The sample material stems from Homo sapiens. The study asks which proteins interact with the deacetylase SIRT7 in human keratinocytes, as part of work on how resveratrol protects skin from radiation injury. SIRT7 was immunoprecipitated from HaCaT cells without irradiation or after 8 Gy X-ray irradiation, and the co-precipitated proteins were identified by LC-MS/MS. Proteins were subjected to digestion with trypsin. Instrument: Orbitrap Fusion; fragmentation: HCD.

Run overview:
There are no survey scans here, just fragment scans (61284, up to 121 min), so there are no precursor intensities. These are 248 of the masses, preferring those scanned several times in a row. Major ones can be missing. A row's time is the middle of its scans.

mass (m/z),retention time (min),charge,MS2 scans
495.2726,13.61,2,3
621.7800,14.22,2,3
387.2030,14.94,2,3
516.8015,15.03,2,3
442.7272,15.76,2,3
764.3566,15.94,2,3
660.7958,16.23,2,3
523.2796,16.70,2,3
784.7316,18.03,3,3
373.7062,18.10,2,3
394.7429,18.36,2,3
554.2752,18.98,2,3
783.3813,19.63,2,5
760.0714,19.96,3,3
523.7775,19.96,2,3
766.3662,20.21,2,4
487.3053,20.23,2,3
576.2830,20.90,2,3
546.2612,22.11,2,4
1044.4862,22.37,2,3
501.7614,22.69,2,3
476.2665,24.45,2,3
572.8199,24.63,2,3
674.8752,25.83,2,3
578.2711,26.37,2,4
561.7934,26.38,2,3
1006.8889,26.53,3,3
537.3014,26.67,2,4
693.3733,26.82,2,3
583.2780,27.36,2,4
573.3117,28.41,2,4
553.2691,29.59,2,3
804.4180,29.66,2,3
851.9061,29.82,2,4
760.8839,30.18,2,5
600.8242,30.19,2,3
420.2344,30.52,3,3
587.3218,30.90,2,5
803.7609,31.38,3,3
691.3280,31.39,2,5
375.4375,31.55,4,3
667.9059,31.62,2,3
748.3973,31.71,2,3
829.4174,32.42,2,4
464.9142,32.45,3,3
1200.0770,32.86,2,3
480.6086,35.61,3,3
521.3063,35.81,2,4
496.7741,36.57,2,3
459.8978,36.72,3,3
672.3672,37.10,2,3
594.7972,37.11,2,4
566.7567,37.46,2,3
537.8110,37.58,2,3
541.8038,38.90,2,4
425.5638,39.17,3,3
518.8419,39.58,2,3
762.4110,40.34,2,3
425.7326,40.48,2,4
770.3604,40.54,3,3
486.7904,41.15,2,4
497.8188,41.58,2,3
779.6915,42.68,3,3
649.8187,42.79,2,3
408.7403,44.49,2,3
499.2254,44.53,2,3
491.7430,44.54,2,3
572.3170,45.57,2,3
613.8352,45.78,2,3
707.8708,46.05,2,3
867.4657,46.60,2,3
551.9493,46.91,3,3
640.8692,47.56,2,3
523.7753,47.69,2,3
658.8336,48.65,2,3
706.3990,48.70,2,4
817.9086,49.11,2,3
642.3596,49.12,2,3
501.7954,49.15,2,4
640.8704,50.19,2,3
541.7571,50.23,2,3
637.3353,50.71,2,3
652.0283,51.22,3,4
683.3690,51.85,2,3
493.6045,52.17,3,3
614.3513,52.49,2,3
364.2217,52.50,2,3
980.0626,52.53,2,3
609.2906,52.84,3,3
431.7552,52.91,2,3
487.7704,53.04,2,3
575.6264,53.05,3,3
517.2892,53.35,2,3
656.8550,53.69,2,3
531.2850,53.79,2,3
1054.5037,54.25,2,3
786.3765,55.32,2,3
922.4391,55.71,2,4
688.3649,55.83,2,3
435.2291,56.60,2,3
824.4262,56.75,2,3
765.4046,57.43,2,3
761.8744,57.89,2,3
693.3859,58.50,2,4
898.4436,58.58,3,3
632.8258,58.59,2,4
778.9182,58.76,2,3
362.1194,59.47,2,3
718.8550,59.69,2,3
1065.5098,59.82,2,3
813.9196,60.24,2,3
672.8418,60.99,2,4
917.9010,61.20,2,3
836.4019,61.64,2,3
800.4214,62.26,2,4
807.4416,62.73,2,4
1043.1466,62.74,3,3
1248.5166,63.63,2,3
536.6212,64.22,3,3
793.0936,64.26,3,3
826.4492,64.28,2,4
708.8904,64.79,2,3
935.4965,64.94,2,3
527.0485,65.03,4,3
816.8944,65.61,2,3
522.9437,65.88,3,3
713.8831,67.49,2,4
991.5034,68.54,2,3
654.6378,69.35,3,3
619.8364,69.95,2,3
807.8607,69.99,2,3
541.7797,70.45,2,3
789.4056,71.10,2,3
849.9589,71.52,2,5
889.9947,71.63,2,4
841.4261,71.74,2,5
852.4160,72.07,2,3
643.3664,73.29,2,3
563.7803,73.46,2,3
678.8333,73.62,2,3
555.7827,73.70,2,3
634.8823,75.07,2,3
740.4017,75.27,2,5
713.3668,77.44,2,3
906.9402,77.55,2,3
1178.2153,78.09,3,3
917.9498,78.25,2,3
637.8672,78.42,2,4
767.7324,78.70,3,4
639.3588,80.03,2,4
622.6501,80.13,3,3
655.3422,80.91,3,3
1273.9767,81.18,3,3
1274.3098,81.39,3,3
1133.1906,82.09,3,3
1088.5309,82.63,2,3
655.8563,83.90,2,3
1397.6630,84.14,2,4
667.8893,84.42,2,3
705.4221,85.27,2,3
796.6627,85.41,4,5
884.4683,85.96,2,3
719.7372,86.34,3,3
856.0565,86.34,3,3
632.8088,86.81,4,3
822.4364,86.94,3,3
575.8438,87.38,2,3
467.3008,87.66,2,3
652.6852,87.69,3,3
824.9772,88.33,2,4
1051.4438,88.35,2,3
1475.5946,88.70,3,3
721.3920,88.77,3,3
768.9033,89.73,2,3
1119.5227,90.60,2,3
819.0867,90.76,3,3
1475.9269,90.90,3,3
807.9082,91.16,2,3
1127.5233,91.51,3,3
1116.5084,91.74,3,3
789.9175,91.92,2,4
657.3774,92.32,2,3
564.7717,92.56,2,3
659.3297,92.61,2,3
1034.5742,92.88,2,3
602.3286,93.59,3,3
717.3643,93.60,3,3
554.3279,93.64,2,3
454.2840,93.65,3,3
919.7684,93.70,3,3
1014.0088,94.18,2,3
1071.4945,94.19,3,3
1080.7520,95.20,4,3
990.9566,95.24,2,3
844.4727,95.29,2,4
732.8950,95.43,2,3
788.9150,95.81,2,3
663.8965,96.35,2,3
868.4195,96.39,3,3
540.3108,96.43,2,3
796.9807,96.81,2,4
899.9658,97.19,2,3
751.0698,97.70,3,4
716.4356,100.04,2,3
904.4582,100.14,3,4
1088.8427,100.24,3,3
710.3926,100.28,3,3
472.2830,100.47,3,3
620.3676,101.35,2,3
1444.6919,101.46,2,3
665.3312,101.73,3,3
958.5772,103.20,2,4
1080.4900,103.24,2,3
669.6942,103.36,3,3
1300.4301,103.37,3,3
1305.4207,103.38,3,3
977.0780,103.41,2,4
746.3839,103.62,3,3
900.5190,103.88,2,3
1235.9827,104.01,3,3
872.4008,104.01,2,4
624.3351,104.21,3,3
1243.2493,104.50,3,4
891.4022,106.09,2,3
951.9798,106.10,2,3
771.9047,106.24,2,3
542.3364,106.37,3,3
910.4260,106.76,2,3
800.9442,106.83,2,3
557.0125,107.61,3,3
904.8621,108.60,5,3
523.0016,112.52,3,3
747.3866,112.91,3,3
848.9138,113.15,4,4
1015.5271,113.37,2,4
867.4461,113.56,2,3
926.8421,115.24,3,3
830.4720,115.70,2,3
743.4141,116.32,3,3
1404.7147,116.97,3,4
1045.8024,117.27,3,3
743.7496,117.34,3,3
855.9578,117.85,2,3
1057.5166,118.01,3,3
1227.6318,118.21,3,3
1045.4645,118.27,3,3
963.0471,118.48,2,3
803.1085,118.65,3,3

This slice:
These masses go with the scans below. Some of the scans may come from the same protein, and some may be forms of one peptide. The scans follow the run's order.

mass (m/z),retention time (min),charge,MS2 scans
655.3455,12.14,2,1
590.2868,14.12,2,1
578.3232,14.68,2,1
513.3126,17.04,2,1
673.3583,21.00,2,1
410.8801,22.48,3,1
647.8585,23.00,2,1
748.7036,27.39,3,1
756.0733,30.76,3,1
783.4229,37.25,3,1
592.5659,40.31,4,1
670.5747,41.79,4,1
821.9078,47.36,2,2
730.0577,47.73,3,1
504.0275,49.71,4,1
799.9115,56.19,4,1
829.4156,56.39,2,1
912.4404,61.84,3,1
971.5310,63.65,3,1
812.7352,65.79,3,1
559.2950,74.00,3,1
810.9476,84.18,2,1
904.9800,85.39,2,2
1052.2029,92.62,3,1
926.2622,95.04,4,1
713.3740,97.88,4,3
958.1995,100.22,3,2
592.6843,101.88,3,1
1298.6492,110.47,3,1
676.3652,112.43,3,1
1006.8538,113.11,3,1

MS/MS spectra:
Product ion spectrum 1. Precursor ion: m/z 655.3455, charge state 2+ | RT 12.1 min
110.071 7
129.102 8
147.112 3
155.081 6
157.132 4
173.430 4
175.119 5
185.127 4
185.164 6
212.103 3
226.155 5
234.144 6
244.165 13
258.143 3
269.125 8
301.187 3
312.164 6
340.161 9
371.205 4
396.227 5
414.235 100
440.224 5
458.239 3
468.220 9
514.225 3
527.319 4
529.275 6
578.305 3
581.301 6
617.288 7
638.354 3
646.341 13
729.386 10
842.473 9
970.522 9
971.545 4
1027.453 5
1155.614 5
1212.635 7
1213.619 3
Best candidate: PGGGAGAITVASHSK
Est. probability: 99%
Close rivals: n/a
Fragment matches:
110.071: imm H
129.102: y1-H2O
147.112: y1
155.081: b2
157.132: internal AI-CO
185.127: internal AI
212.103: b3
234.144: y2
258.143: internal VAS
269.125: b4
312.164: a5
340.161: b5
371.205: y3
440.224: y4-H2O
458.239: y4
468.220: b7
529.275: y5
578.305: y13++
581.301: b8
646.341: parent-H2O++
729.386: y7
842.473: y8
970.522: y10
1155.614: y13
1212.635: y14

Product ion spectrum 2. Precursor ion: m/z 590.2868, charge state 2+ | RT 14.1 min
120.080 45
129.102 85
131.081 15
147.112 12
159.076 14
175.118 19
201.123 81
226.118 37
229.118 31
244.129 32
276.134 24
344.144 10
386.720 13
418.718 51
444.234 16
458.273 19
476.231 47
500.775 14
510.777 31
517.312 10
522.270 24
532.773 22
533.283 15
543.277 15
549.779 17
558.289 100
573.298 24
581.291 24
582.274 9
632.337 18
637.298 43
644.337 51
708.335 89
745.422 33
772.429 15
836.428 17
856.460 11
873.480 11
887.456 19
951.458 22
Best candidate: DLDKADSM(+15.99)IR
Est. probability: 99%
Close rivals: n/a
Fragment matches:
175.118: y1
201.123: a2
229.118: b2
244.129: internal DK
344.144: b3
386.720: y7-CH4SO++
418.718: y7++
444.234: y8-CH4SO++
458.273: y4-CH4SO
476.231: y8++
500.775: y9-CH4SO++
522.270: y4
532.773: y9++
543.277: b5
558.289: parent-CH4SO++
573.298: y5-CH4SO
637.298: y5
644.337: y6-CH4SO
708.335: y6
772.429: y7-CH4SO
836.428: y7
887.456: y8-CH4SO
951.458: y8

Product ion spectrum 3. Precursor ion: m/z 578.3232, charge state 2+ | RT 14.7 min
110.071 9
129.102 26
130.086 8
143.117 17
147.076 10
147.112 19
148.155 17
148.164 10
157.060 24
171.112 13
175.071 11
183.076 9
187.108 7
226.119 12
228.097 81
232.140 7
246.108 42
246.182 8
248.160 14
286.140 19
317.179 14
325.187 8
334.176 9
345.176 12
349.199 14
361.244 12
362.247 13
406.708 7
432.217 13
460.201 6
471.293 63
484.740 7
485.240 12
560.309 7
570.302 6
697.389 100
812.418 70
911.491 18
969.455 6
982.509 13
Best candidate: KKDSPEPQVK
Est. probability: 90%
Close rivals: n/a
Fragment matches:
129.102: y1-H2O
130.086: y1-NH3
147.112: y1
246.182: y2
325.187: internal PQV
334.176: b6-H2O++
349.199: y6++
471.293: y4
697.389: y6

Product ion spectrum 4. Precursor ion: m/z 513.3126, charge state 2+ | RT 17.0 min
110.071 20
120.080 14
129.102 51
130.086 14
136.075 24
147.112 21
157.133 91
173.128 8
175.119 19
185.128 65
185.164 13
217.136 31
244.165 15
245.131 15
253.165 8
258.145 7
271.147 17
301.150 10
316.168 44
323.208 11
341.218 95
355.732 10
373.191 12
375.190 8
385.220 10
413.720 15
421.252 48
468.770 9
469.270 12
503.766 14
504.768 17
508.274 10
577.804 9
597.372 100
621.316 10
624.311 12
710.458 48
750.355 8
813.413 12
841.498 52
Best candidate: AIMLGAKPPK
Est. probability: 99%
Close rivals: n/a
Fragment matches:
129.102: y1-H2O
130.086: y1-NH3
147.112: y1
157.133: a2
185.128: b2
217.136: internal IM-CO
244.165: y2
245.131: internal IM
316.168: b3
323.208: y3-H2O
341.218: y3
355.732: y7++
373.191: internal MLGA
421.252: y8++
597.372: y6
710.458: y7
841.498: y8

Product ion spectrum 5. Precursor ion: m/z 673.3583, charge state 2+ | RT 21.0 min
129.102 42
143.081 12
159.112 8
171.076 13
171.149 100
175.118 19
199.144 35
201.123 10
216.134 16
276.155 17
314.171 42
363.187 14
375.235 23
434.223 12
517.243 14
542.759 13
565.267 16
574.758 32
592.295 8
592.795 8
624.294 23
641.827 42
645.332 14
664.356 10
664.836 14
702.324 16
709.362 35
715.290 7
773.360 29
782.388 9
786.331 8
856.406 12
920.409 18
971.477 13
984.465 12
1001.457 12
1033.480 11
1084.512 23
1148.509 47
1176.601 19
Best candidate: SVRDVAEVDTVR
Est. probability: 60%
Close rivals: anything else (40%)
Fragment matches:
159.112: a2
175.118: y1
375.235: y3
664.356: parent-H2O++
664.836: parent-NH3++
971.477: b9
Likely interfering peptide: VVDLM(+15.99)AHMASKE, 2+, precursor 673.83. Ions: b2 199.144, y2 276.155, b3 314.171, y3 363.187, y4 434.223, y5 565.267, b6 645.332, y6 702.324, y7 773.360, b7 782.388, b9 984.465, y9 1033.480, y10 1148.509

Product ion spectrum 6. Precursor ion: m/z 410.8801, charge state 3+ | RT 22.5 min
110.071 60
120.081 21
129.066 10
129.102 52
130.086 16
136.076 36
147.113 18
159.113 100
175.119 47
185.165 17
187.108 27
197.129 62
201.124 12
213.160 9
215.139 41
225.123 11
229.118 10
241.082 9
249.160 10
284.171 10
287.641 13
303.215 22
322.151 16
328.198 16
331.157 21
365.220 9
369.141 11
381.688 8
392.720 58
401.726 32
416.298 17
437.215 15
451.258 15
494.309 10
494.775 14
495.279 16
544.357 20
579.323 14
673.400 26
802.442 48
Best candidate: IDAEEKQELR
Est. probability: 90%
Close rivals: n/a
Fragment matches:
175.119: y1
201.124: a2
229.118: b2
328.198: y5-H2O++
392.720: y6-H2O++
401.726: y6++
673.400: y5
802.442: y6

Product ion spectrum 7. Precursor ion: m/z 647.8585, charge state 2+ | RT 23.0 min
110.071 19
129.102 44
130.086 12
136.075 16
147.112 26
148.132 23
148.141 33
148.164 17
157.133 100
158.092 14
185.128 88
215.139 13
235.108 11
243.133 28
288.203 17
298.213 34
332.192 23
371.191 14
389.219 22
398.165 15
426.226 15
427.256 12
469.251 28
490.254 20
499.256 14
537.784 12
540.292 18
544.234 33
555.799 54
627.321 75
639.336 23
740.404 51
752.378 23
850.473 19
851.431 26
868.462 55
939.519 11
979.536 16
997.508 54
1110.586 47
Best candidate: AILEQISAHGQK
Est. probability: 99%
Close rivals: n/a
Fragment matches:
110.071: imm H
129.102: y1-H2O
130.086: y1-NH3
147.112: y1
157.133: a2
185.128: b2
215.139: internal LE-CO
243.133: internal LE
298.213: b3
332.192: y3
371.191: internal LEQ
426.226: y8-NH3++
427.256: b4
469.251: y4
490.254: y9-H2O++
499.256: y9++
540.292: y5
555.799: y10++
627.321: y6
639.336: parent-NH3++
740.404: y7
851.431: y8-NH3
868.462: y8
997.508: y9
1110.586: y10

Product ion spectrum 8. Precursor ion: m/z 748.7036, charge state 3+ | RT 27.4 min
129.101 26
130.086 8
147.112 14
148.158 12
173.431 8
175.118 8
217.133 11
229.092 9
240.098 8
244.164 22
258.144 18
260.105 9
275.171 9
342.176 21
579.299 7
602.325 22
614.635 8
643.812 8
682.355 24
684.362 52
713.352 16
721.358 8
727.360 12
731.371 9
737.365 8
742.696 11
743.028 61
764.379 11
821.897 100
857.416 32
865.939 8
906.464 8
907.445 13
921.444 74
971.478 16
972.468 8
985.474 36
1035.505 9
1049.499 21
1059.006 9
Best candidate: MQEEVVRREEAAVDAQQQK
Est. probability: 99%
Close rivals: n/a
Fragment matches:
129.101: y1-H2O
130.086: y1-NH3
147.112: y1
258.144: y2-NH3
260.105: b2
275.171: y2
602.325: y5
643.812: b10++
742.696: parent-H2O+++
743.028: parent-NH3+++
764.379: b13++
821.897: b14++
857.416: b15++
921.444: b16++
985.474: b17++
1049.499: b18++

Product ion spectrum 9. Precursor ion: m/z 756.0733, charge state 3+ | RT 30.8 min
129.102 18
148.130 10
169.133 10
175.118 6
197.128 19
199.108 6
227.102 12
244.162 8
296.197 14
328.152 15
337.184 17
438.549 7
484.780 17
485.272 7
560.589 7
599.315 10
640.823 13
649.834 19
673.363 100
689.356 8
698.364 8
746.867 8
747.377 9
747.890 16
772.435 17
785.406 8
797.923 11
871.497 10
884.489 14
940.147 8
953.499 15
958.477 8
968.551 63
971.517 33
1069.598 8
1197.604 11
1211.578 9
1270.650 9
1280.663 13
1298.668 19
Best candidate: RKELEEVSPETPVVPATTQR
Est. probability: 90%
Close rivals: n/a
Fragment matches:
169.133: internal PV-CO
175.118: y1
197.128: internal PV
199.108: internal TP
227.102: internal PE
296.197: internal PVV
328.152: internal PET
337.184: y6++
484.780: y9++
599.315: b10++
640.823: b11-H2O++
649.834: b11++
673.363: y6
689.356: b12-H2O++
698.364: b12++
747.890: b13++
772.435: y7
785.406: b6
871.497: y8
884.489: b7
953.499: b8-H2O
968.551: y9
971.517: b8
1069.598: y10
1197.604: b10
1280.663: b11-H2O
1298.668: b11

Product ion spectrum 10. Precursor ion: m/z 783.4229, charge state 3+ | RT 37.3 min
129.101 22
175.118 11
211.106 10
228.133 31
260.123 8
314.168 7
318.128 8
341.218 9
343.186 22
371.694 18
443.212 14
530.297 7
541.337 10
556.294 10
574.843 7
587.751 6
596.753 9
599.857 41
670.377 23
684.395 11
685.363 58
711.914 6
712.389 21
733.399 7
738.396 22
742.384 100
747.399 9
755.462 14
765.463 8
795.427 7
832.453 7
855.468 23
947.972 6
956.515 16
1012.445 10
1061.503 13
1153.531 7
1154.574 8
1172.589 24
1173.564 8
Best candidate: VQLLHKEQTVSETLGPGGEAVR
Est. probability: 90%
Close rivals: n/a
Fragment matches:
175.118: y1
211.106: b2-NH3
228.133: b2
318.128: internal SET
341.218: b3
343.186: y7++
371.694: y8++
530.297: b9-H2O++
685.363: y7
738.396: b13-H2O++
742.384: y8
747.399: b13++
795.427: b14-NH3++
832.453: b15++
855.468: y9
956.515: y10
1154.574: y12-H2O
1172.589: y12

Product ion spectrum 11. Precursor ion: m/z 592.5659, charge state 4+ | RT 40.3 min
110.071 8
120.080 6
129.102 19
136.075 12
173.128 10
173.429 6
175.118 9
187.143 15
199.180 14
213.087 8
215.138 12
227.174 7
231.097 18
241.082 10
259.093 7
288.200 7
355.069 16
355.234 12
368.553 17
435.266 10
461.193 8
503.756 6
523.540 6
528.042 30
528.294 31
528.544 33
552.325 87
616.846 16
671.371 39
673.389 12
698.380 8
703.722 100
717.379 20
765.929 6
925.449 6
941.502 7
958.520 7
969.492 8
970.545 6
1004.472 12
Best candidate: EEPPRMPGGALEPHAGLRPLSR
Est. probability: 90%
Close rivals: n/a
Fragment matches:
110.071: imm H
175.118: y1
231.097: a2
241.082: b2-H2O
259.093: b2
368.553: y10+++
435.266: y8++
528.042: y20++++
528.294: y20++++ iso1
528.544: y20++++ iso2
552.325: y10++
616.846: y11++
671.371: y19+++
673.389: y12++
703.722: y20+++
765.929: y15++

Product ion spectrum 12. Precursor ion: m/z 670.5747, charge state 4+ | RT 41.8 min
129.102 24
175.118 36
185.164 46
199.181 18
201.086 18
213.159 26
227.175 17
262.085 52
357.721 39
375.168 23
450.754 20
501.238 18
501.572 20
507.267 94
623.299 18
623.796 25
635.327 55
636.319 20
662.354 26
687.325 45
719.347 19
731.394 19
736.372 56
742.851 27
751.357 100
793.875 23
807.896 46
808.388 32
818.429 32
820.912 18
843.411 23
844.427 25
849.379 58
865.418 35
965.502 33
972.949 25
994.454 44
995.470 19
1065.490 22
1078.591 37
Best candidate: RLQEDKEQM(+15.99)AQQLAEETQGFQR
Est. probability: 90%
Close rivals: n/a
Fragment matches:
175.118: y1
201.086: internal AE
501.238: b12+++
501.572: b12+++ iso1
507.267: y4
623.299: b10++
623.796: b10++ iso1
635.327: y5
687.325: b11++
719.347: y6-NH3
736.372: y6
742.851: b12-NH3++
751.357: b12++
807.896: b13++
843.411: b14++
865.418: y7
994.454: y8
1065.490: y9

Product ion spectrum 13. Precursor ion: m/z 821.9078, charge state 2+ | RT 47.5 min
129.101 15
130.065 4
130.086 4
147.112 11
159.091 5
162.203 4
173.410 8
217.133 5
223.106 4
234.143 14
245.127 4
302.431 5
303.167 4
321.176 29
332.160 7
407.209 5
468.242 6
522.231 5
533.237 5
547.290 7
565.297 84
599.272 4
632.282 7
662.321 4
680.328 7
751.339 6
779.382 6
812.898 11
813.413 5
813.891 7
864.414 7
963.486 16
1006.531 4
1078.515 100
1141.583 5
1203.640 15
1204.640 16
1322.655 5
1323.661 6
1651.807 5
Best candidate: SYRDQTIVDPFSSK
Est. probability: 99%
Close rivals: n/a
Fragment matches:
129.101: y1-H2O
130.086: y1-NH3
147.112: y1
217.133: internal PF-CO
223.106: a2
234.143: y2
245.127: internal PF
303.167: y3-H2O
321.176: y3
332.160: internal PFS
407.209: b3
468.242: y4
522.231: b4
547.290: y5-H2O
565.297: y5
632.282: b5-H2O
662.321: y6-H2O
680.328: y6
751.339: b6
779.382: y7
812.898: parent-H2O++
864.414: b7
963.486: b8
1078.515: b9
1322.655: b11
1323.661: b11 iso1

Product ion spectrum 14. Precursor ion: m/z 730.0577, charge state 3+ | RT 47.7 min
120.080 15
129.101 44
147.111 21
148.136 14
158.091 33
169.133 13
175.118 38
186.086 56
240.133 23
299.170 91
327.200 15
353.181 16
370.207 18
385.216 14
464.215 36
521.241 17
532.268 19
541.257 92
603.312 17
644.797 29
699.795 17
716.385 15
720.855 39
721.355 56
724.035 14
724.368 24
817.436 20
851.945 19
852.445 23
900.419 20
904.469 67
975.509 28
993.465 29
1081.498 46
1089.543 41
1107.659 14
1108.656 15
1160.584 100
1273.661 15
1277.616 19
Best candidate: VPAAFPTKVPVPGPGSGGNGPER
Est. probability: 60%
Close rivals: anything else (40%)
Fragment matches:
120.080: imm F
158.091: y1-NH3
169.133: a2
175.118: y1
240.133: internal PAA
327.200: internal PTK
464.215: y10++
541.257: y12++
724.368: parent-NH3+++
851.945: y18++
852.445: y18++ iso1
1081.498: y12
1107.659: b11
1108.656: b11 iso1
1277.616: y14
Likely interfering peptide: NAIANASTLAEVER, 2+, precursor 729.88. Ions: b2 186.086, b3 299.170, b4 370.207, y4 532.268, y5 603.312, y7 817.436, y8 904.469, y9 975.509, y10 1089.543, y11 1160.584

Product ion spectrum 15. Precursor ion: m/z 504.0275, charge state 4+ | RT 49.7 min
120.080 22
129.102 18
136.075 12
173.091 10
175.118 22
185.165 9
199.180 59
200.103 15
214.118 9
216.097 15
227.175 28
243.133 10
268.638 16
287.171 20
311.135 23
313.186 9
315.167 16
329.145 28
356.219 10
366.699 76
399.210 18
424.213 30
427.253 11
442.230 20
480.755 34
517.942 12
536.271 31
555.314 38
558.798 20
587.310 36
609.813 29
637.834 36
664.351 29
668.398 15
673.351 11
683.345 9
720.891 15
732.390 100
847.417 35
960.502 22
Best candidate: LLEAQIATGGVIDPVHSHR
Est. probability: 99%
Close rivals: n/a
Fragment matches:
173.091: internal AT
175.118: y1
199.180: a2
200.103: internal AQ
214.118: internal GGV
216.097: internal TGG
227.175: b2
243.133: internal LE
268.638: y4++
311.135: internal EAQ-H2O
313.186: internal AQI
315.167: internal TGGV
329.145: internal EAQ
356.219: b3
366.699: y6++
399.210: y3
424.213: y7++
427.253: b4
442.230: internal LEAQ
480.755: y8++
536.271: y4
555.314: b5
558.798: y10++
587.310: y11++
637.834: y12++
664.351: y13-H2O++
668.398: b6
673.351: y13++
720.891: y14-H2O++
732.390: y6
847.417: y7
960.502: y8

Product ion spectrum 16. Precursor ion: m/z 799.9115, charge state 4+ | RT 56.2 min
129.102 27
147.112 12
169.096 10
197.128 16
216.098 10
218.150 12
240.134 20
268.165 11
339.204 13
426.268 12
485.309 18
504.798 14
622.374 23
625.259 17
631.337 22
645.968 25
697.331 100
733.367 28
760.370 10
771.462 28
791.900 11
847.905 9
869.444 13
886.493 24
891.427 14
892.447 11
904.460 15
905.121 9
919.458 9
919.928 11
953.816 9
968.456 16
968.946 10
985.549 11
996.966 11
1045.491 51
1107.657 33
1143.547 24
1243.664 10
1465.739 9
Best candidate: VPAAFPTKVPVPGPGSGGN(+0.98)GPEREGPEEPGLAK
Est. probability: 95%
Close rivals: n/a
Fragment matches:
129.102: y1-H2O
147.112: y1
169.096: internal PA
197.128: b2
218.150: y2
240.134: internal PAA
268.165: b3
339.204: b4
426.268: internal PTKV
485.309: y5
504.798: b10++
645.968: y20+++
697.331: y22+++
733.367: y14++
847.905: y17++
891.427: y18++
904.460: y28+++
919.928: y19++
968.456: y20++
996.966: y21++
1045.491: y22++
1107.657: b11
1143.547: y24++
1465.739: y14

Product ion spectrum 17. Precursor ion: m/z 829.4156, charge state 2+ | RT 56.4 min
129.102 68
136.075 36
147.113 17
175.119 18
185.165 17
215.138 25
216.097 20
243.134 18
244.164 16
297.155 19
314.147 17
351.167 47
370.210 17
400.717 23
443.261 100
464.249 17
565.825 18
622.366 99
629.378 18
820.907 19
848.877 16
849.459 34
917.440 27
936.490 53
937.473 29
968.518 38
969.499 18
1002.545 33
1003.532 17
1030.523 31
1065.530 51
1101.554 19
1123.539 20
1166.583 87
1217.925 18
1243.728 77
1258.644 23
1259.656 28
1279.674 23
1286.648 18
Best candidate: TGGYLTESGYVNLQR
Est. probability: 99%
Close rivals: n/a
Fragment matches:
136.075: imm Y
175.119: y1
216.097: b3
629.378: y5
820.907: parent-NH3++
849.459: y7
936.490: y8
1065.530: y9
1166.583: y10
1279.674: y11

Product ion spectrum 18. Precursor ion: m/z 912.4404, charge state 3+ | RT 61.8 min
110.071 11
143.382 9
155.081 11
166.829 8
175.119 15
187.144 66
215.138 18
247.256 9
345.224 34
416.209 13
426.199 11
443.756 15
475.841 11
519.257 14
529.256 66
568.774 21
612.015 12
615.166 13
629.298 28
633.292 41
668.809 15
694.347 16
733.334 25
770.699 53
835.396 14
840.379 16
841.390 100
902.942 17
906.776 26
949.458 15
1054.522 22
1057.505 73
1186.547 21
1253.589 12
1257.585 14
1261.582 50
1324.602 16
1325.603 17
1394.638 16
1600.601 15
Best candidate: TLPNGRDALDGPAAEAEPEHSFDGLR
Est. probability: 90%
Close rivals: n/a
Fragment matches:
110.071: imm H
155.081: internal GP
175.119: y1
187.144: a2
215.138: b2
345.224: y3
416.209: y7++
529.256: y9++
629.298: y11++
694.347: y6
1057.505: y9
1186.547: y10
1257.585: y11

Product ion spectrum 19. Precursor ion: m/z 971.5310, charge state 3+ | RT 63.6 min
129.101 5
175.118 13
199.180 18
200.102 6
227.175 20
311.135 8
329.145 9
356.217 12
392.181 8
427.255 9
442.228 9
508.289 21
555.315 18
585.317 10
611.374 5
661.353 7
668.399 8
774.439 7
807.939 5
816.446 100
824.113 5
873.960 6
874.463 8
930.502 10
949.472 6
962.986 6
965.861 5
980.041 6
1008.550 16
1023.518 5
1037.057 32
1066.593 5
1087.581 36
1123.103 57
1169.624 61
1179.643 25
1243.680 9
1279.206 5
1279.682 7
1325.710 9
Relative to scan 15, this peptide measures about 899.49 Da heavier. The peaks in common include that scan's b2, b3, b4, b5, b6 and y1. Shifted by that mass, divided by the ion's charge: that scan's y6++ to 816.446 (y14++ here), y7++ to 873.960 (y15++ here), y8++ to 930.502 (y16++ here), y10++ to 1008.550 (y18++ here), y11++ to 1037.057 (y19++ here).
Best candidate: LLEAQIATGGVIDPVHSHRVPVDVAYR
Est. probability: 99%
Close rivals: n/a
Fragment matches:
175.118: y1
199.180: a2
200.102: internal AQ
227.175: b2
311.135: internal EAQ-H2O
329.145: internal EAQ
356.217: b3
427.255: b4
442.228: internal LEAQ
508.289: y4
555.315: b5
668.399: b6
807.939: b16++
816.446: y14++
873.960: y15++
874.463: y15++ iso1
930.502: y16++
965.861: parent-NH3+++
980.041: y17++
1008.550: y18++
1037.057: y19++
1087.581: y20++
1123.103: y21++
1179.643: y22++
1243.680: y23++
1279.206: y24++
1279.682: b25-NH3++

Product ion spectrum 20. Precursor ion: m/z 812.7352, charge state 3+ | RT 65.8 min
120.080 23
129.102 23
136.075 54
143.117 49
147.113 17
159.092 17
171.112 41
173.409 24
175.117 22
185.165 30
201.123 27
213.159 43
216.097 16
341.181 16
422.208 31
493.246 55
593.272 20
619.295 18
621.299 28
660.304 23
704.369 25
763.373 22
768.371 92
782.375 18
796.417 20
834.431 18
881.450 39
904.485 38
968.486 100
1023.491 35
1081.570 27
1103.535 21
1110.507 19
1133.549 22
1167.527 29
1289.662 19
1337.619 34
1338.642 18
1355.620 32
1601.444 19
Best candidate: AVTGYRDPYSGSTISLFQAM(+15.99)QK
Est. probability: 99%
Close rivals: n/a
Fragment matches:
120.080: imm F
129.102: y1-H2O
136.075: imm Y
143.117: a2
147.113: y1
171.112: b2
201.123: internal VT
422.208: y3
493.246: y4
621.299: y5
704.369: y6-CH4SO
763.373: b7
768.371: y6
881.450: y7
904.485: y8-CH4SO
968.486: y8
1023.491: b9
1081.570: y9
1110.507: b10
1133.549: y20++
1167.527: b11
1337.619: b13-H2O
1355.620: b13

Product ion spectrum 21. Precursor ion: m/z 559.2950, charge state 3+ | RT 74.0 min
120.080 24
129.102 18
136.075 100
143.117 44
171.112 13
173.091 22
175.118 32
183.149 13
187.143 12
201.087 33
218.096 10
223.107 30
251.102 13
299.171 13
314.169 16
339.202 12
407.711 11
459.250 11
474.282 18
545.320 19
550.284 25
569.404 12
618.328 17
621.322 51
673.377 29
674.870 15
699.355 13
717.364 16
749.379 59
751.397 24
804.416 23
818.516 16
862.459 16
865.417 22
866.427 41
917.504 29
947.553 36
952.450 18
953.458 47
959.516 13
Best candidate: NMKELTPLQAMMLR
Est. probability: 90%
Close rivals: n/a
Fragment matches:
175.118: y1
218.096: a2
339.202: internal PLQ
407.711: b7++
550.284: y4
621.322: y5
699.355: b6-H2O
717.364: b6
749.379: y6
862.459: y7
959.516: y8

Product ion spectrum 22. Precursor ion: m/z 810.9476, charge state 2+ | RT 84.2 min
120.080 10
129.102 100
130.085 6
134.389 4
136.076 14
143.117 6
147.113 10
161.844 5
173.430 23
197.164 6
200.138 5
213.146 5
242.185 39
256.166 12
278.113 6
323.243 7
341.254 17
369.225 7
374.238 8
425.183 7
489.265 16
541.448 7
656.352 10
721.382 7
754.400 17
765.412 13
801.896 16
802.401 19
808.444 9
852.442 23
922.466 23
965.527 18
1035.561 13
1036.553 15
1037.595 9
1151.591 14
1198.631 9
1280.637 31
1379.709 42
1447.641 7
Best candidate: LKVEDALSYLDQVK
Est. probability: 99%
Close rivals: n/a
Fragment matches:
129.102: y1-H2O
130.085: y1-NH3
136.076: imm Y
147.113: y1
242.185: b2
323.243: b3-H2O
341.254: b3
374.238: y3
489.265: y4
656.352: b6
754.400: y13++
765.412: y6
852.442: y7
965.527: y8
1151.591: y10
1280.637: y11
1379.709: y12

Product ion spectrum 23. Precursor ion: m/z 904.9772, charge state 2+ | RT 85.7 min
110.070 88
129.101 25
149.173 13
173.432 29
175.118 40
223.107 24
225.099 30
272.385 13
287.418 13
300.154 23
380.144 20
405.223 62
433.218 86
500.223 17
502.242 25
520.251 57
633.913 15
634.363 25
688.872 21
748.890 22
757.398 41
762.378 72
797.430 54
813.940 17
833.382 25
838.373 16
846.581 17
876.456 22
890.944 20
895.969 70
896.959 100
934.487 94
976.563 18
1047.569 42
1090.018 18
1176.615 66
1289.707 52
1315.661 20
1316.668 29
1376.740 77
Best candidate: (-17.03)-QALHSLELHYQAFLR
Est. probability: 99%
Close rivals: n/a
Fragment matches:
110.070: imm H
175.118: y1
225.099: internal HS
405.223: a4
433.218: b4
500.223: internal HYQA
502.242: b5-H2O
520.251: b5
634.363: y5
688.872: y11++
748.890: y12-NH3++
757.398: y12++
762.378: b7
797.430: y6
813.940: y13++
895.969: parent-H2O++
934.487: y7
1047.569: y8
1176.615: y9
1289.707: y10
1376.740: y11

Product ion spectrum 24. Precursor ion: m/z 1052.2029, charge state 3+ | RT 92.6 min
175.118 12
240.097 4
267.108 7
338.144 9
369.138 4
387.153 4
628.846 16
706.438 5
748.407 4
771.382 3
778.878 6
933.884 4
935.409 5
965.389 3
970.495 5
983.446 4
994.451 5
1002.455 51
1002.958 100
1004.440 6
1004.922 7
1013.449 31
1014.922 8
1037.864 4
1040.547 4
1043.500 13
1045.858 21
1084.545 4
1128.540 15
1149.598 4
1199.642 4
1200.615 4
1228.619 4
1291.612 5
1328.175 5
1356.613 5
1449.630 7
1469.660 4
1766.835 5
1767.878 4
Best candidate: EQELQQTLQQEQSVLDQLRGEAEAARR with an M+1 precursor
Est. probability: 45%
Close rivals: EQELQQTLQ(+0.98)QEQSVLDQLRGEAEAARR (5%); anything else (50%)
Fragment matches, assuming the first:
175.118: y1
240.097: b2-H2O
369.138: b3-H2O
387.153: b3
628.846: y11++
970.495: b8
1045.858: parent-H2O+++
1199.642: y21++

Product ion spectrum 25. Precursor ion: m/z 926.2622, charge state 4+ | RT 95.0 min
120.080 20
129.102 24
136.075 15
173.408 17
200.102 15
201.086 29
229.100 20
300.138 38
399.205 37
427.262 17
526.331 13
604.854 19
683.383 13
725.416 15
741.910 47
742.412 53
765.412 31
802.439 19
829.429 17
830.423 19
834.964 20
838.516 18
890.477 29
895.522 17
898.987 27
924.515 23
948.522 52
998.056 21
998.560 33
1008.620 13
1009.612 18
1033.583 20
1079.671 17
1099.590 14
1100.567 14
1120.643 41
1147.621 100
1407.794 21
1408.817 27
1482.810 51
Best candidate: VKAQVQALGLAEAQPMAVVQSVPGAHPVPVYAFSIK with an M+1 precursor
Est. probability: 90%
Close rivals: n/a
Fragment matches:
120.080: imm F
129.102: y1-H2O
136.075: imm Y
200.102: internal AQ
201.086: internal AE
229.100: internal PM
300.138: internal PMA
399.205: internal PMAV
427.262: b4
526.331: b5
604.854: b12++
725.416: b7
741.910: y14++
742.412: y14++ iso1
765.412: y22+++
834.964: y16++
838.516: b8
890.477: y17-NH3++
895.522: b9
898.987: y17++
924.515: y8
948.522: y18++
998.056: y19++
998.560: y19++ iso1
1008.620: b10
1033.583: y20++
1079.671: b11
1120.643: y10
1147.621: y22++
1407.794: b14
1482.810: y14

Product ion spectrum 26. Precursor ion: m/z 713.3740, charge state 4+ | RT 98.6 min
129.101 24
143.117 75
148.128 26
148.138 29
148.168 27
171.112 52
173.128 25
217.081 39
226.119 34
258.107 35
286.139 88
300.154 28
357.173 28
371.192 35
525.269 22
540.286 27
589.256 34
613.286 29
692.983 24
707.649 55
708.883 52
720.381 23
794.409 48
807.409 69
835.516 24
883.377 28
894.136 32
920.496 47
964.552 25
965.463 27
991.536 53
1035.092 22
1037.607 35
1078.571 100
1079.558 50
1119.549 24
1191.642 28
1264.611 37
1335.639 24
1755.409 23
Best candidate: unidentified

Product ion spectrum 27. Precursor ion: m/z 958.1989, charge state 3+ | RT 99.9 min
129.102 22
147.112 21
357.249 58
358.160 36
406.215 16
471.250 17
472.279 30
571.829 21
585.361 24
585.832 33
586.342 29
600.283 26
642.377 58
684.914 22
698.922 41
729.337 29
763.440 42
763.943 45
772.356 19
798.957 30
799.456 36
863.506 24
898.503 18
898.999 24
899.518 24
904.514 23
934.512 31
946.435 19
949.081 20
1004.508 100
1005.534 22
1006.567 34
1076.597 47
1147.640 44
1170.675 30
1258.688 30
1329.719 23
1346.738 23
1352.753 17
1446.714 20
Best candidate: KGIIRPGTAFELLEAQ(+0.98)AATGYVIDPIK
Est. probability: 80%
Close rivals: KGIIRPGTAFELLEAQAATGYVIDPIK with an M+1 precursor (15%)
Fragment matches, assuming the first:
129.102: y1-H2O
147.112: y1
357.249: y3
472.279: y4
585.361: y5
585.832: b11++
642.377: b12++
698.922: b13++
763.440: b14++
763.943: b14++ iso1
798.957: b15++
799.456: b15++ iso1
898.999: b17++
904.514: y8
934.512: b18++
1076.597: y10
1147.640: y11
1170.675: b11
1258.688: b24++
1329.719: y13-H2O

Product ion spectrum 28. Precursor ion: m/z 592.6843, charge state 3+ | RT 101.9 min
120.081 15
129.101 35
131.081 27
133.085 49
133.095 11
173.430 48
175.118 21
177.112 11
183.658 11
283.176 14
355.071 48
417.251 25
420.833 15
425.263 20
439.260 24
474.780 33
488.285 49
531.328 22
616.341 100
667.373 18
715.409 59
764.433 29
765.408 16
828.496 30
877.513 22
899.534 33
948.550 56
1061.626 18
Best candidate: GGPVKIDPLALVQAIER
Est. probability: 99%
Close rivals: n/a
Fragment matches:
175.118: y1
417.251: y3
439.260: b5
474.780: b10++
488.285: y4
531.328: b11++
616.341: y5
667.373: b7
715.409: y6
764.433: b8
828.496: y7
877.513: b9
899.534: y8
948.550: b10
1061.626: b11

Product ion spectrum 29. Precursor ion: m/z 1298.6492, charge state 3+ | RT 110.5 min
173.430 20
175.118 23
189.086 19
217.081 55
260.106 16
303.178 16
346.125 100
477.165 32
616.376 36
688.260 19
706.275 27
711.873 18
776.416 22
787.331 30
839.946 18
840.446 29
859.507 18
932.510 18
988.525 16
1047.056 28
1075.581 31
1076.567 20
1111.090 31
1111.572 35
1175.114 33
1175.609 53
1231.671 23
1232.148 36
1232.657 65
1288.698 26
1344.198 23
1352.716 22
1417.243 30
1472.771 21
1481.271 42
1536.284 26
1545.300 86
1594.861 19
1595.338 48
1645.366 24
Best candidate: SEEMQTVQQEQLLQETQALQQ(+0.98)SFLSEKDSLLQR
Est. probability: 40%
Close rivals: SEEMQTVQQEQLLQETQALQ(+0.98)QSFLSEKDSLLQR (25%); SEEMQTVQQEQLLQETQ(+0.98)ALQQSFLSEKDSLLQR (20%); anything else (15%)
Fragment matches, assuming the first:
175.118: y1
189.086: a2
217.081: b2
260.106: internal MQ
303.178: y2
346.125: b3
477.165: b4
616.376: y5
688.260: b6-H2O
706.275: b6
711.873: y12++
776.416: y13++
787.331: b7-H2O
840.446: y14++
859.507: y7
932.510: y16++
988.525: y8
1047.056: y18++
1075.581: y9
1111.572: y19++
1175.609: y20++
1232.148: y21++
1232.657: y21++ iso1
1288.698: y22++
1344.198: y23-NH3++
1352.716: y23++
1417.243: y24++
1472.771: y25-NH3++
1481.271: y25++
1536.284: y26-H2O++
1545.300: y26++
1594.861: y27++
1645.366: y28++

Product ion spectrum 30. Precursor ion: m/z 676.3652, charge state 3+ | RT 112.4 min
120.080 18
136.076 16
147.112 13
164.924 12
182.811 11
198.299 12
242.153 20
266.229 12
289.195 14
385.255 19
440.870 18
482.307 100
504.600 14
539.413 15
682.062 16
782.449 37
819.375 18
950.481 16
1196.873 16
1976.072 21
Best candidate: none found

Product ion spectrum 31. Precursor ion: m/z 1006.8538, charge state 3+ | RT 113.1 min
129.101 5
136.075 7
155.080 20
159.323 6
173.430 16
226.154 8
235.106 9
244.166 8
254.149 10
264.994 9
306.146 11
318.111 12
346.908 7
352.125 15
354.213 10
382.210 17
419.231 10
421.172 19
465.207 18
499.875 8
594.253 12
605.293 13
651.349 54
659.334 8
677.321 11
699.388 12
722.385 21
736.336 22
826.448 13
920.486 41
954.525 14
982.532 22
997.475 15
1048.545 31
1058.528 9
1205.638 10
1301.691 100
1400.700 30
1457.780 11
Best candidate: MDAYALAPYAGAGPLVGVPGVGAPTPFSFPK
Est. probability: 90%
Close rivals: n/a
Fragment matches:
129.101: y1-H2O
136.075: imm Y
155.080: internal GP
226.154: y2-H2O
235.106: internal AY
244.166: y2
254.149: internal GVP
306.146: internal AYA
318.111: b3
382.210: internal PGVGA
419.231: internal AYAL
421.172: internal DAYA
651.349: y13++
722.385: y6
736.336: b7
920.486: y8
1048.545: y10
1301.691: y13
1457.780: y15

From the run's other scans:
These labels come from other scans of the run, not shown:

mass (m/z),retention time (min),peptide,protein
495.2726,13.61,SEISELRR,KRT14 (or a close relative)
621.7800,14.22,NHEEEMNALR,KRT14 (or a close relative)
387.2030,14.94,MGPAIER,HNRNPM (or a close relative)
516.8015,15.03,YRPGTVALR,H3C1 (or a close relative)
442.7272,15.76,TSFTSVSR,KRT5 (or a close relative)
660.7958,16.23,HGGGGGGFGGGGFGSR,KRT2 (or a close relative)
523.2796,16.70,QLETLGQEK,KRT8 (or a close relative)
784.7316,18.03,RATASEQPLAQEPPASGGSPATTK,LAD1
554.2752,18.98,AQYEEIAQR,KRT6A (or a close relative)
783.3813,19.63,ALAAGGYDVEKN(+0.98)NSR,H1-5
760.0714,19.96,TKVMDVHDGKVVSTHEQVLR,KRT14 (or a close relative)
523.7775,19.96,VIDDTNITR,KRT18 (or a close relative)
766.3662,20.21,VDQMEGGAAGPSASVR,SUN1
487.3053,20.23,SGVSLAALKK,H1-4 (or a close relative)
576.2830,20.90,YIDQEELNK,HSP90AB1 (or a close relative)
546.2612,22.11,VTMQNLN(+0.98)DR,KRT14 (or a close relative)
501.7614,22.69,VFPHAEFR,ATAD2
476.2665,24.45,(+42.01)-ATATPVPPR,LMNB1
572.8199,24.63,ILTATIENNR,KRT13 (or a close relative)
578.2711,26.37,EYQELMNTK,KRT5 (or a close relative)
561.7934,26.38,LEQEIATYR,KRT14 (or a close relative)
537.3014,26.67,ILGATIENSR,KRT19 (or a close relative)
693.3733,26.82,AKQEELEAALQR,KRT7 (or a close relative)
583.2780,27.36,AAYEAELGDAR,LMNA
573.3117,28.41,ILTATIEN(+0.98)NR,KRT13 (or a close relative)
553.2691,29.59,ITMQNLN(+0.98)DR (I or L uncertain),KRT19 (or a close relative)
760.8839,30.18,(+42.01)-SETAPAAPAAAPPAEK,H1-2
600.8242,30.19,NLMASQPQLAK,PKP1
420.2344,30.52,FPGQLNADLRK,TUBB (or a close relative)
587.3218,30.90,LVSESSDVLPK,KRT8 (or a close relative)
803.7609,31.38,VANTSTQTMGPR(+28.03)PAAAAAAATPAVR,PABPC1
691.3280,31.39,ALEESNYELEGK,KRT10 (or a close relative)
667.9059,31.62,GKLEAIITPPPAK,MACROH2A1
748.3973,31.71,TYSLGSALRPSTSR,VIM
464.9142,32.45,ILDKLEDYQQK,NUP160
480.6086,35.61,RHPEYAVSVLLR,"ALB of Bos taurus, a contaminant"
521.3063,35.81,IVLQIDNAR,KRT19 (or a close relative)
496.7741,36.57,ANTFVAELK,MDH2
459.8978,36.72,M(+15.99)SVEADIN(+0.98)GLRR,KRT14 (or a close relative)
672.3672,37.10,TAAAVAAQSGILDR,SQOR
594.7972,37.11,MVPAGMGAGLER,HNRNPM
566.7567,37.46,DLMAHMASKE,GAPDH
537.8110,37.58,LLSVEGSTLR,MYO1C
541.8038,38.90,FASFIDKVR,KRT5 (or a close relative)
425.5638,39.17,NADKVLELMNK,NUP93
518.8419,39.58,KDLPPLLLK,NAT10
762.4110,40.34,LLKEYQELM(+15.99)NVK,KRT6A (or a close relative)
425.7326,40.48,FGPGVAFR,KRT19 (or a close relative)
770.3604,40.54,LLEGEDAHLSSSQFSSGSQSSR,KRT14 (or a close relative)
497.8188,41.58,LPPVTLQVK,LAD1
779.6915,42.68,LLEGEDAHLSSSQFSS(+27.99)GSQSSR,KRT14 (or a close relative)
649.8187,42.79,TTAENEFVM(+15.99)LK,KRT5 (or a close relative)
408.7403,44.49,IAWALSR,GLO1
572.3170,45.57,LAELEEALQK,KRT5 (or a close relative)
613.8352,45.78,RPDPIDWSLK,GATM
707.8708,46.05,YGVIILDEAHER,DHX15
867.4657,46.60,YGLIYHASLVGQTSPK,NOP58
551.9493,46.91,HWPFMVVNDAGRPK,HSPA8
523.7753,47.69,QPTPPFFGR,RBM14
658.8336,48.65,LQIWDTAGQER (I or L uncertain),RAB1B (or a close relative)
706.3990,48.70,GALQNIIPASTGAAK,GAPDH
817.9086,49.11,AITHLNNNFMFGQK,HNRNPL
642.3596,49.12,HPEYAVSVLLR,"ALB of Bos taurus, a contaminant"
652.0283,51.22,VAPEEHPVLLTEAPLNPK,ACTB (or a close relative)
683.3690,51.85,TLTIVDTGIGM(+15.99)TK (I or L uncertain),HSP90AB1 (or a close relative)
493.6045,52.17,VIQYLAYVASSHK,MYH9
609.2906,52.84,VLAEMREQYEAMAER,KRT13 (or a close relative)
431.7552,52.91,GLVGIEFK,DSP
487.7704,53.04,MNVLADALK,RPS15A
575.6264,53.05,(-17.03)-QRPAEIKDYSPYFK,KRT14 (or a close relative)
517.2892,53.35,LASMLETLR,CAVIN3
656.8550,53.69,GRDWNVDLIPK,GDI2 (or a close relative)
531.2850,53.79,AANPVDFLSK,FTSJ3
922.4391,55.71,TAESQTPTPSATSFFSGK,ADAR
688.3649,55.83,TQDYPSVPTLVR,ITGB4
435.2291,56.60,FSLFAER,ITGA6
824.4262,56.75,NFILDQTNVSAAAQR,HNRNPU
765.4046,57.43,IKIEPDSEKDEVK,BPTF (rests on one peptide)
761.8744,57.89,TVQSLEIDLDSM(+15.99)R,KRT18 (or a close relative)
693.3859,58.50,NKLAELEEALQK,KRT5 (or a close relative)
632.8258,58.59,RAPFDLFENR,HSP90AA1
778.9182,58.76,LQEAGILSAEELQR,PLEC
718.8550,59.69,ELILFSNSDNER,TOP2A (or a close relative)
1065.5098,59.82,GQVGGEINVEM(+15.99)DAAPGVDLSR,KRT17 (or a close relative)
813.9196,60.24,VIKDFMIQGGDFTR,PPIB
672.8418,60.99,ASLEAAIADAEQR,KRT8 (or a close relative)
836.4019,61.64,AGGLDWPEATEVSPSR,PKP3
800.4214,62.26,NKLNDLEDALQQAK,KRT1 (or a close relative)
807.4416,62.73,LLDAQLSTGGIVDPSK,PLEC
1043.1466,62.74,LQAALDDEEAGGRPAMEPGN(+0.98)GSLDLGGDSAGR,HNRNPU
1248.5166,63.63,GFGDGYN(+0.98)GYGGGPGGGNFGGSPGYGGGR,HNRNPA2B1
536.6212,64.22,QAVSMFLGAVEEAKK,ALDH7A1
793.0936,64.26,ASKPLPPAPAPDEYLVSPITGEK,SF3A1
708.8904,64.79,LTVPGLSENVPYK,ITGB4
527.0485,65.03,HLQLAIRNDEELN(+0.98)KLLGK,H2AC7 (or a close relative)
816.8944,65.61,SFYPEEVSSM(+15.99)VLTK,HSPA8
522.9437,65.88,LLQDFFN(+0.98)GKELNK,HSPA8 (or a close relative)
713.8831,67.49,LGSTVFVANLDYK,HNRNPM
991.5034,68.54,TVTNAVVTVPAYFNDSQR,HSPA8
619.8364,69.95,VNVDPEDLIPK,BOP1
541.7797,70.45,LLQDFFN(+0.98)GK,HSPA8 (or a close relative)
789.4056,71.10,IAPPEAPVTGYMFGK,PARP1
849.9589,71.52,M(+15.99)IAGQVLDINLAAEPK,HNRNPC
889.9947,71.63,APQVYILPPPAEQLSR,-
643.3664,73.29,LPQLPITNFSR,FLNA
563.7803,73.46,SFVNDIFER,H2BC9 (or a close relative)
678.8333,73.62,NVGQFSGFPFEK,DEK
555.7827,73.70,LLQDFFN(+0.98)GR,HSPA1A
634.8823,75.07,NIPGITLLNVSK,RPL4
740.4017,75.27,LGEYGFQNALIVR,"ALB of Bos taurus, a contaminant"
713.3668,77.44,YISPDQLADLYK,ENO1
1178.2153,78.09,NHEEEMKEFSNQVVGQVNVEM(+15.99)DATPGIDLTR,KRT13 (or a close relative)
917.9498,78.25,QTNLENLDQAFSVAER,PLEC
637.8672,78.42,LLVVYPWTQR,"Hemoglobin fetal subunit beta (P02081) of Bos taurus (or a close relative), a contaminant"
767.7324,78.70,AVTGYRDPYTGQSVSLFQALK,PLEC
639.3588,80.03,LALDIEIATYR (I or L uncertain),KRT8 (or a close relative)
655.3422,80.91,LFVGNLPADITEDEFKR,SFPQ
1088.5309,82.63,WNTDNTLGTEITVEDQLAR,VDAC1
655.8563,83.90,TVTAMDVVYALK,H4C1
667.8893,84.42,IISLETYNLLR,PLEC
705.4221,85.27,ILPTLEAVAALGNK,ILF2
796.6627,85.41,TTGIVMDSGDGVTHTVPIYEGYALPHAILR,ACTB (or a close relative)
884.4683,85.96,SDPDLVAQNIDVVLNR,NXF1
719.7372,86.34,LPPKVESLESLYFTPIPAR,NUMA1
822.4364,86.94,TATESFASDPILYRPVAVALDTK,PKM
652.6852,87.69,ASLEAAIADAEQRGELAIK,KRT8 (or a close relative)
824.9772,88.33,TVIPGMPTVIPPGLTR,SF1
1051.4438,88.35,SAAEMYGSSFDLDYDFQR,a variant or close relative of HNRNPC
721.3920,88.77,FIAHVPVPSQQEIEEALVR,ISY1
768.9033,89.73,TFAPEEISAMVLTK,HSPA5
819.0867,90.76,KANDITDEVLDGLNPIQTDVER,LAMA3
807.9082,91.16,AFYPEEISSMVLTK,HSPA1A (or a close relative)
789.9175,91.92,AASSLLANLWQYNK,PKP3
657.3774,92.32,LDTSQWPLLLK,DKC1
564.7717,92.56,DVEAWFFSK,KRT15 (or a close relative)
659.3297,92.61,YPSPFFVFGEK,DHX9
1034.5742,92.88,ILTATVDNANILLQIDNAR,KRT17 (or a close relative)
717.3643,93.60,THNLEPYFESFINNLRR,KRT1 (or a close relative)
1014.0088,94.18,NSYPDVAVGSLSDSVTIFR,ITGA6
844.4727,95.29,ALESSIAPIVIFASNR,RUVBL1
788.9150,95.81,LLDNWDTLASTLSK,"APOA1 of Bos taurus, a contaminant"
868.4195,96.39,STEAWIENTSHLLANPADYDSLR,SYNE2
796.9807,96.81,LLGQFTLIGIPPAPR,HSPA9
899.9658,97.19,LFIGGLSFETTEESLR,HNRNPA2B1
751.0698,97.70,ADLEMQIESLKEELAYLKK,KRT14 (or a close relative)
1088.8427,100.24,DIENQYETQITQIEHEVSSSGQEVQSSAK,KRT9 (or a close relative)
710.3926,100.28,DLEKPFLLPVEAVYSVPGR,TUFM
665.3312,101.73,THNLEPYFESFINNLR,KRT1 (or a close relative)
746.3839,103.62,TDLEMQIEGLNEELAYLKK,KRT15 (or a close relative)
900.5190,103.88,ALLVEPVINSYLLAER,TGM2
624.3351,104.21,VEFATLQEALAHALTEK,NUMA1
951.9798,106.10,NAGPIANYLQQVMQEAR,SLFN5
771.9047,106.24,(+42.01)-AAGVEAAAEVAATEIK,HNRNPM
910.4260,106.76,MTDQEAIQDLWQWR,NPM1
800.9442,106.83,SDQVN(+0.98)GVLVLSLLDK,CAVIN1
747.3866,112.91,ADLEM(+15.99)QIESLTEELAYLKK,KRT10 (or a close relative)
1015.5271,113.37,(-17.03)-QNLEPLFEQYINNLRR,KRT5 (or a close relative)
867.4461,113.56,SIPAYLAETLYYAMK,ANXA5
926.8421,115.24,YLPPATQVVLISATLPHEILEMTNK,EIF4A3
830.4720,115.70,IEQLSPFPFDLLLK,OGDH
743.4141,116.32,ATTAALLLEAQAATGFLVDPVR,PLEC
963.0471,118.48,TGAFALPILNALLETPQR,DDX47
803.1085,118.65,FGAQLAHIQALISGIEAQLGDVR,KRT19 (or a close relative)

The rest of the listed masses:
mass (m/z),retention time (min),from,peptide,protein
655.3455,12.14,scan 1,PGGGAGAITVASHSK,FAM83H
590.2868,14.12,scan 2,DLDKADSM(+15.99)IR,PLEC
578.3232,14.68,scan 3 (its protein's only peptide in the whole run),KKDSPEPQVK,CLMN (rests on one peptide)
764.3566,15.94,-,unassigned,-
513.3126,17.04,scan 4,AIMLGAKPPK,FSAF1
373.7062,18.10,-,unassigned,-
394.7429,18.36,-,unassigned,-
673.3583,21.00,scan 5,SVRDVAEVDTVR (uncertain),"PLEC, if the peptide is right"
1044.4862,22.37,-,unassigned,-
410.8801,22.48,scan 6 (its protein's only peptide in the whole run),IDAEEKQELR,CSRNP2 (rests on one peptide)
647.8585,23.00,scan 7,AILEQISAHGQK,FAM83H
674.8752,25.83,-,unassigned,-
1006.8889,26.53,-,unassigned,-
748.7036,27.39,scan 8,MQEEVVRREEAAVDAQQQK,PLEC
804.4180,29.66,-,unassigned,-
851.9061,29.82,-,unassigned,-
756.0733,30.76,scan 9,RKELEEVSPETPVVPATTQR,PLEC
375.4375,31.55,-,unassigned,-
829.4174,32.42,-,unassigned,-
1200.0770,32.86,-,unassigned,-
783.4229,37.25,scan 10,VQLLHKEQTVSETLGPGGEAVR,FAM83H
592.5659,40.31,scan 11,EEPPRMPGGALEPHAGLRPLSR,FAM83H
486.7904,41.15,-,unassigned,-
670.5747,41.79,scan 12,RLQEDKEQM(+15.99)AQQLAEETQGFQR,PLEC
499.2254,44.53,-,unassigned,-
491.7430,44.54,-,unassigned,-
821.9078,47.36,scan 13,SYRDQTIVDPFSSK,SMC3
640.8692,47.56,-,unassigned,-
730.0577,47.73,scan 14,VPAAFPTKVPVPGPGSGGNGPER (uncertain),"FAM83H, if the peptide is right"
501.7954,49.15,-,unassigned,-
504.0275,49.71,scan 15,LLEAQIATGGVIDPVHSHR,PLEC (or a close relative)
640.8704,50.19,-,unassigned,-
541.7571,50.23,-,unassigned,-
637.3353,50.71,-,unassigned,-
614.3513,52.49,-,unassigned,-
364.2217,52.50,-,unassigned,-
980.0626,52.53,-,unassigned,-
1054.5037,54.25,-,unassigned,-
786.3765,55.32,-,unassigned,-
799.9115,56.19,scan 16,VPAAFPTKVPVPGPGSGGN(+0.98)GPEREGPEEPGLAK,FAM83H
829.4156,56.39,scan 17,TGGYLTESGYVNLQR,XRN2
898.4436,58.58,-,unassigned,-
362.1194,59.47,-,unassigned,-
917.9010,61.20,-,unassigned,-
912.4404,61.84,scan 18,TLPNGRDALDGPAAEAEPEHSFDGLR,PLEC
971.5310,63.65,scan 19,LLEAQIATGGVIDPVHSHRVPVDVAYR,PLEC (or a close relative)
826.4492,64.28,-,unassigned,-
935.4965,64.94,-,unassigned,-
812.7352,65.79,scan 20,AVTGYRDPYSGSTISLFQAM(+15.99)QK,PLEC
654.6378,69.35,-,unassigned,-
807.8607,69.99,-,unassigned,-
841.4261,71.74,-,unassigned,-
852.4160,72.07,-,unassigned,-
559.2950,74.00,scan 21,NMKELTPLQAMMLR,WBP11
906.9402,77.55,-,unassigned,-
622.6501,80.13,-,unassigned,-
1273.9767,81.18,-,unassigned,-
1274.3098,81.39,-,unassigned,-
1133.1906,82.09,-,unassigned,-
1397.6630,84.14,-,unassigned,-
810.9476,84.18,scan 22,LKVEDALSYLDQVK,SIN3A
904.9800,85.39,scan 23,(-17.03)-QALHSLELHYQAFLR,PLEC
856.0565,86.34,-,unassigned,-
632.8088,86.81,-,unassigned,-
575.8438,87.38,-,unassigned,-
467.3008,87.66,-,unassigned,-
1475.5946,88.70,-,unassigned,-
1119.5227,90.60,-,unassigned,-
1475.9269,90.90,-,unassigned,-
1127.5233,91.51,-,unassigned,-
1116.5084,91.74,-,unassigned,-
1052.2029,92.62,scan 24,EQELQQTLQQEQSVLDQLRGEAEAARR with an M+1 precursor (only a guess),"PLEC, if the peptide is right"
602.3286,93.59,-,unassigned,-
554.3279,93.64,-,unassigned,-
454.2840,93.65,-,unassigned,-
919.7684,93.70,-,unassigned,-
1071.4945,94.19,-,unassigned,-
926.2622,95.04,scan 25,VKAQVQALGLAEAQPMAVVQSVPGAHPVPVYAFSIK with an M+1 precursor,PML
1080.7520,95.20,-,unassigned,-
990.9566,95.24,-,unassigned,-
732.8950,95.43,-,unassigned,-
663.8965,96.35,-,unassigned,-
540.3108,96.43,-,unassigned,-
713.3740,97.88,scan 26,unassigned,-
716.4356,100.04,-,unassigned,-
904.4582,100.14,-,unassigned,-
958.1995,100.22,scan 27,KGIIRPGTAFELLEAQ(+0.98)AATGYVIDPIK (uncertain),PLEC
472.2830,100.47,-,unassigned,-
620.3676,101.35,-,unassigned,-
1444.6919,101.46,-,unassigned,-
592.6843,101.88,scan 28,GGPVKIDPLALVQAIER,TRIP12
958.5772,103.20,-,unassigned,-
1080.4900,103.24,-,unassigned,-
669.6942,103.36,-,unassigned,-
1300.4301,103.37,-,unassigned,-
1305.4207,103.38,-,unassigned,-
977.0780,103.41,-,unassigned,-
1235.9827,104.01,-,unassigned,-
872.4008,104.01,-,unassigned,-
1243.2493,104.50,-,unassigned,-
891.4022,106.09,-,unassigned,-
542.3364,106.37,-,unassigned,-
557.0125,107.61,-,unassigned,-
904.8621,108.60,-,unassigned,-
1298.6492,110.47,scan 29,SEEMQTVQQEQLLQETQALQQ(+0.98)SFLSEKDSLLQR (only a guess),"PLEC, if the peptide is right"
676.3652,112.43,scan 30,unassigned,-
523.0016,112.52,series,"likely a PEG-type polymer or detergent, in a series with steps of C2H4O",-
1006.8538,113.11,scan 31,MDAYALAPYAGAGPLVGVPGVGAPTPFSFPK,FAM83H
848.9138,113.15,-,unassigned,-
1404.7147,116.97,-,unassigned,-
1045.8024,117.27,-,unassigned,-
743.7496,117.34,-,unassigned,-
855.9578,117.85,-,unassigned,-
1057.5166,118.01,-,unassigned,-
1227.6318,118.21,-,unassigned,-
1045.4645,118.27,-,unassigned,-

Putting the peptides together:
- Scans 1, 7, 10, 11, 16 and 31: 6 peptides of Protein FAM83H (FAM83H, Q6ZRV2). These scans cover residues 294-324, 357-378, 632-664, 706-727, 748-762 and 1042-1053 of its 1179 residues. Scan 14 may belong here too.
- Scans 2, 8, 9, 12, 15, 18, 19, 20, 23 and 27: 10 peptides of Plectin (PLEC, Q15149). These scans cover residues 142-161, 578-587, 1061-1075, 1534-1552, 2482-2503, 2762-2787, 2942-2968, 3569-3590 and 4092-4118 of its 4684 residues. 2 of the peptides could also come from a close relative. Scans 5, 24 and 29 may belong here too.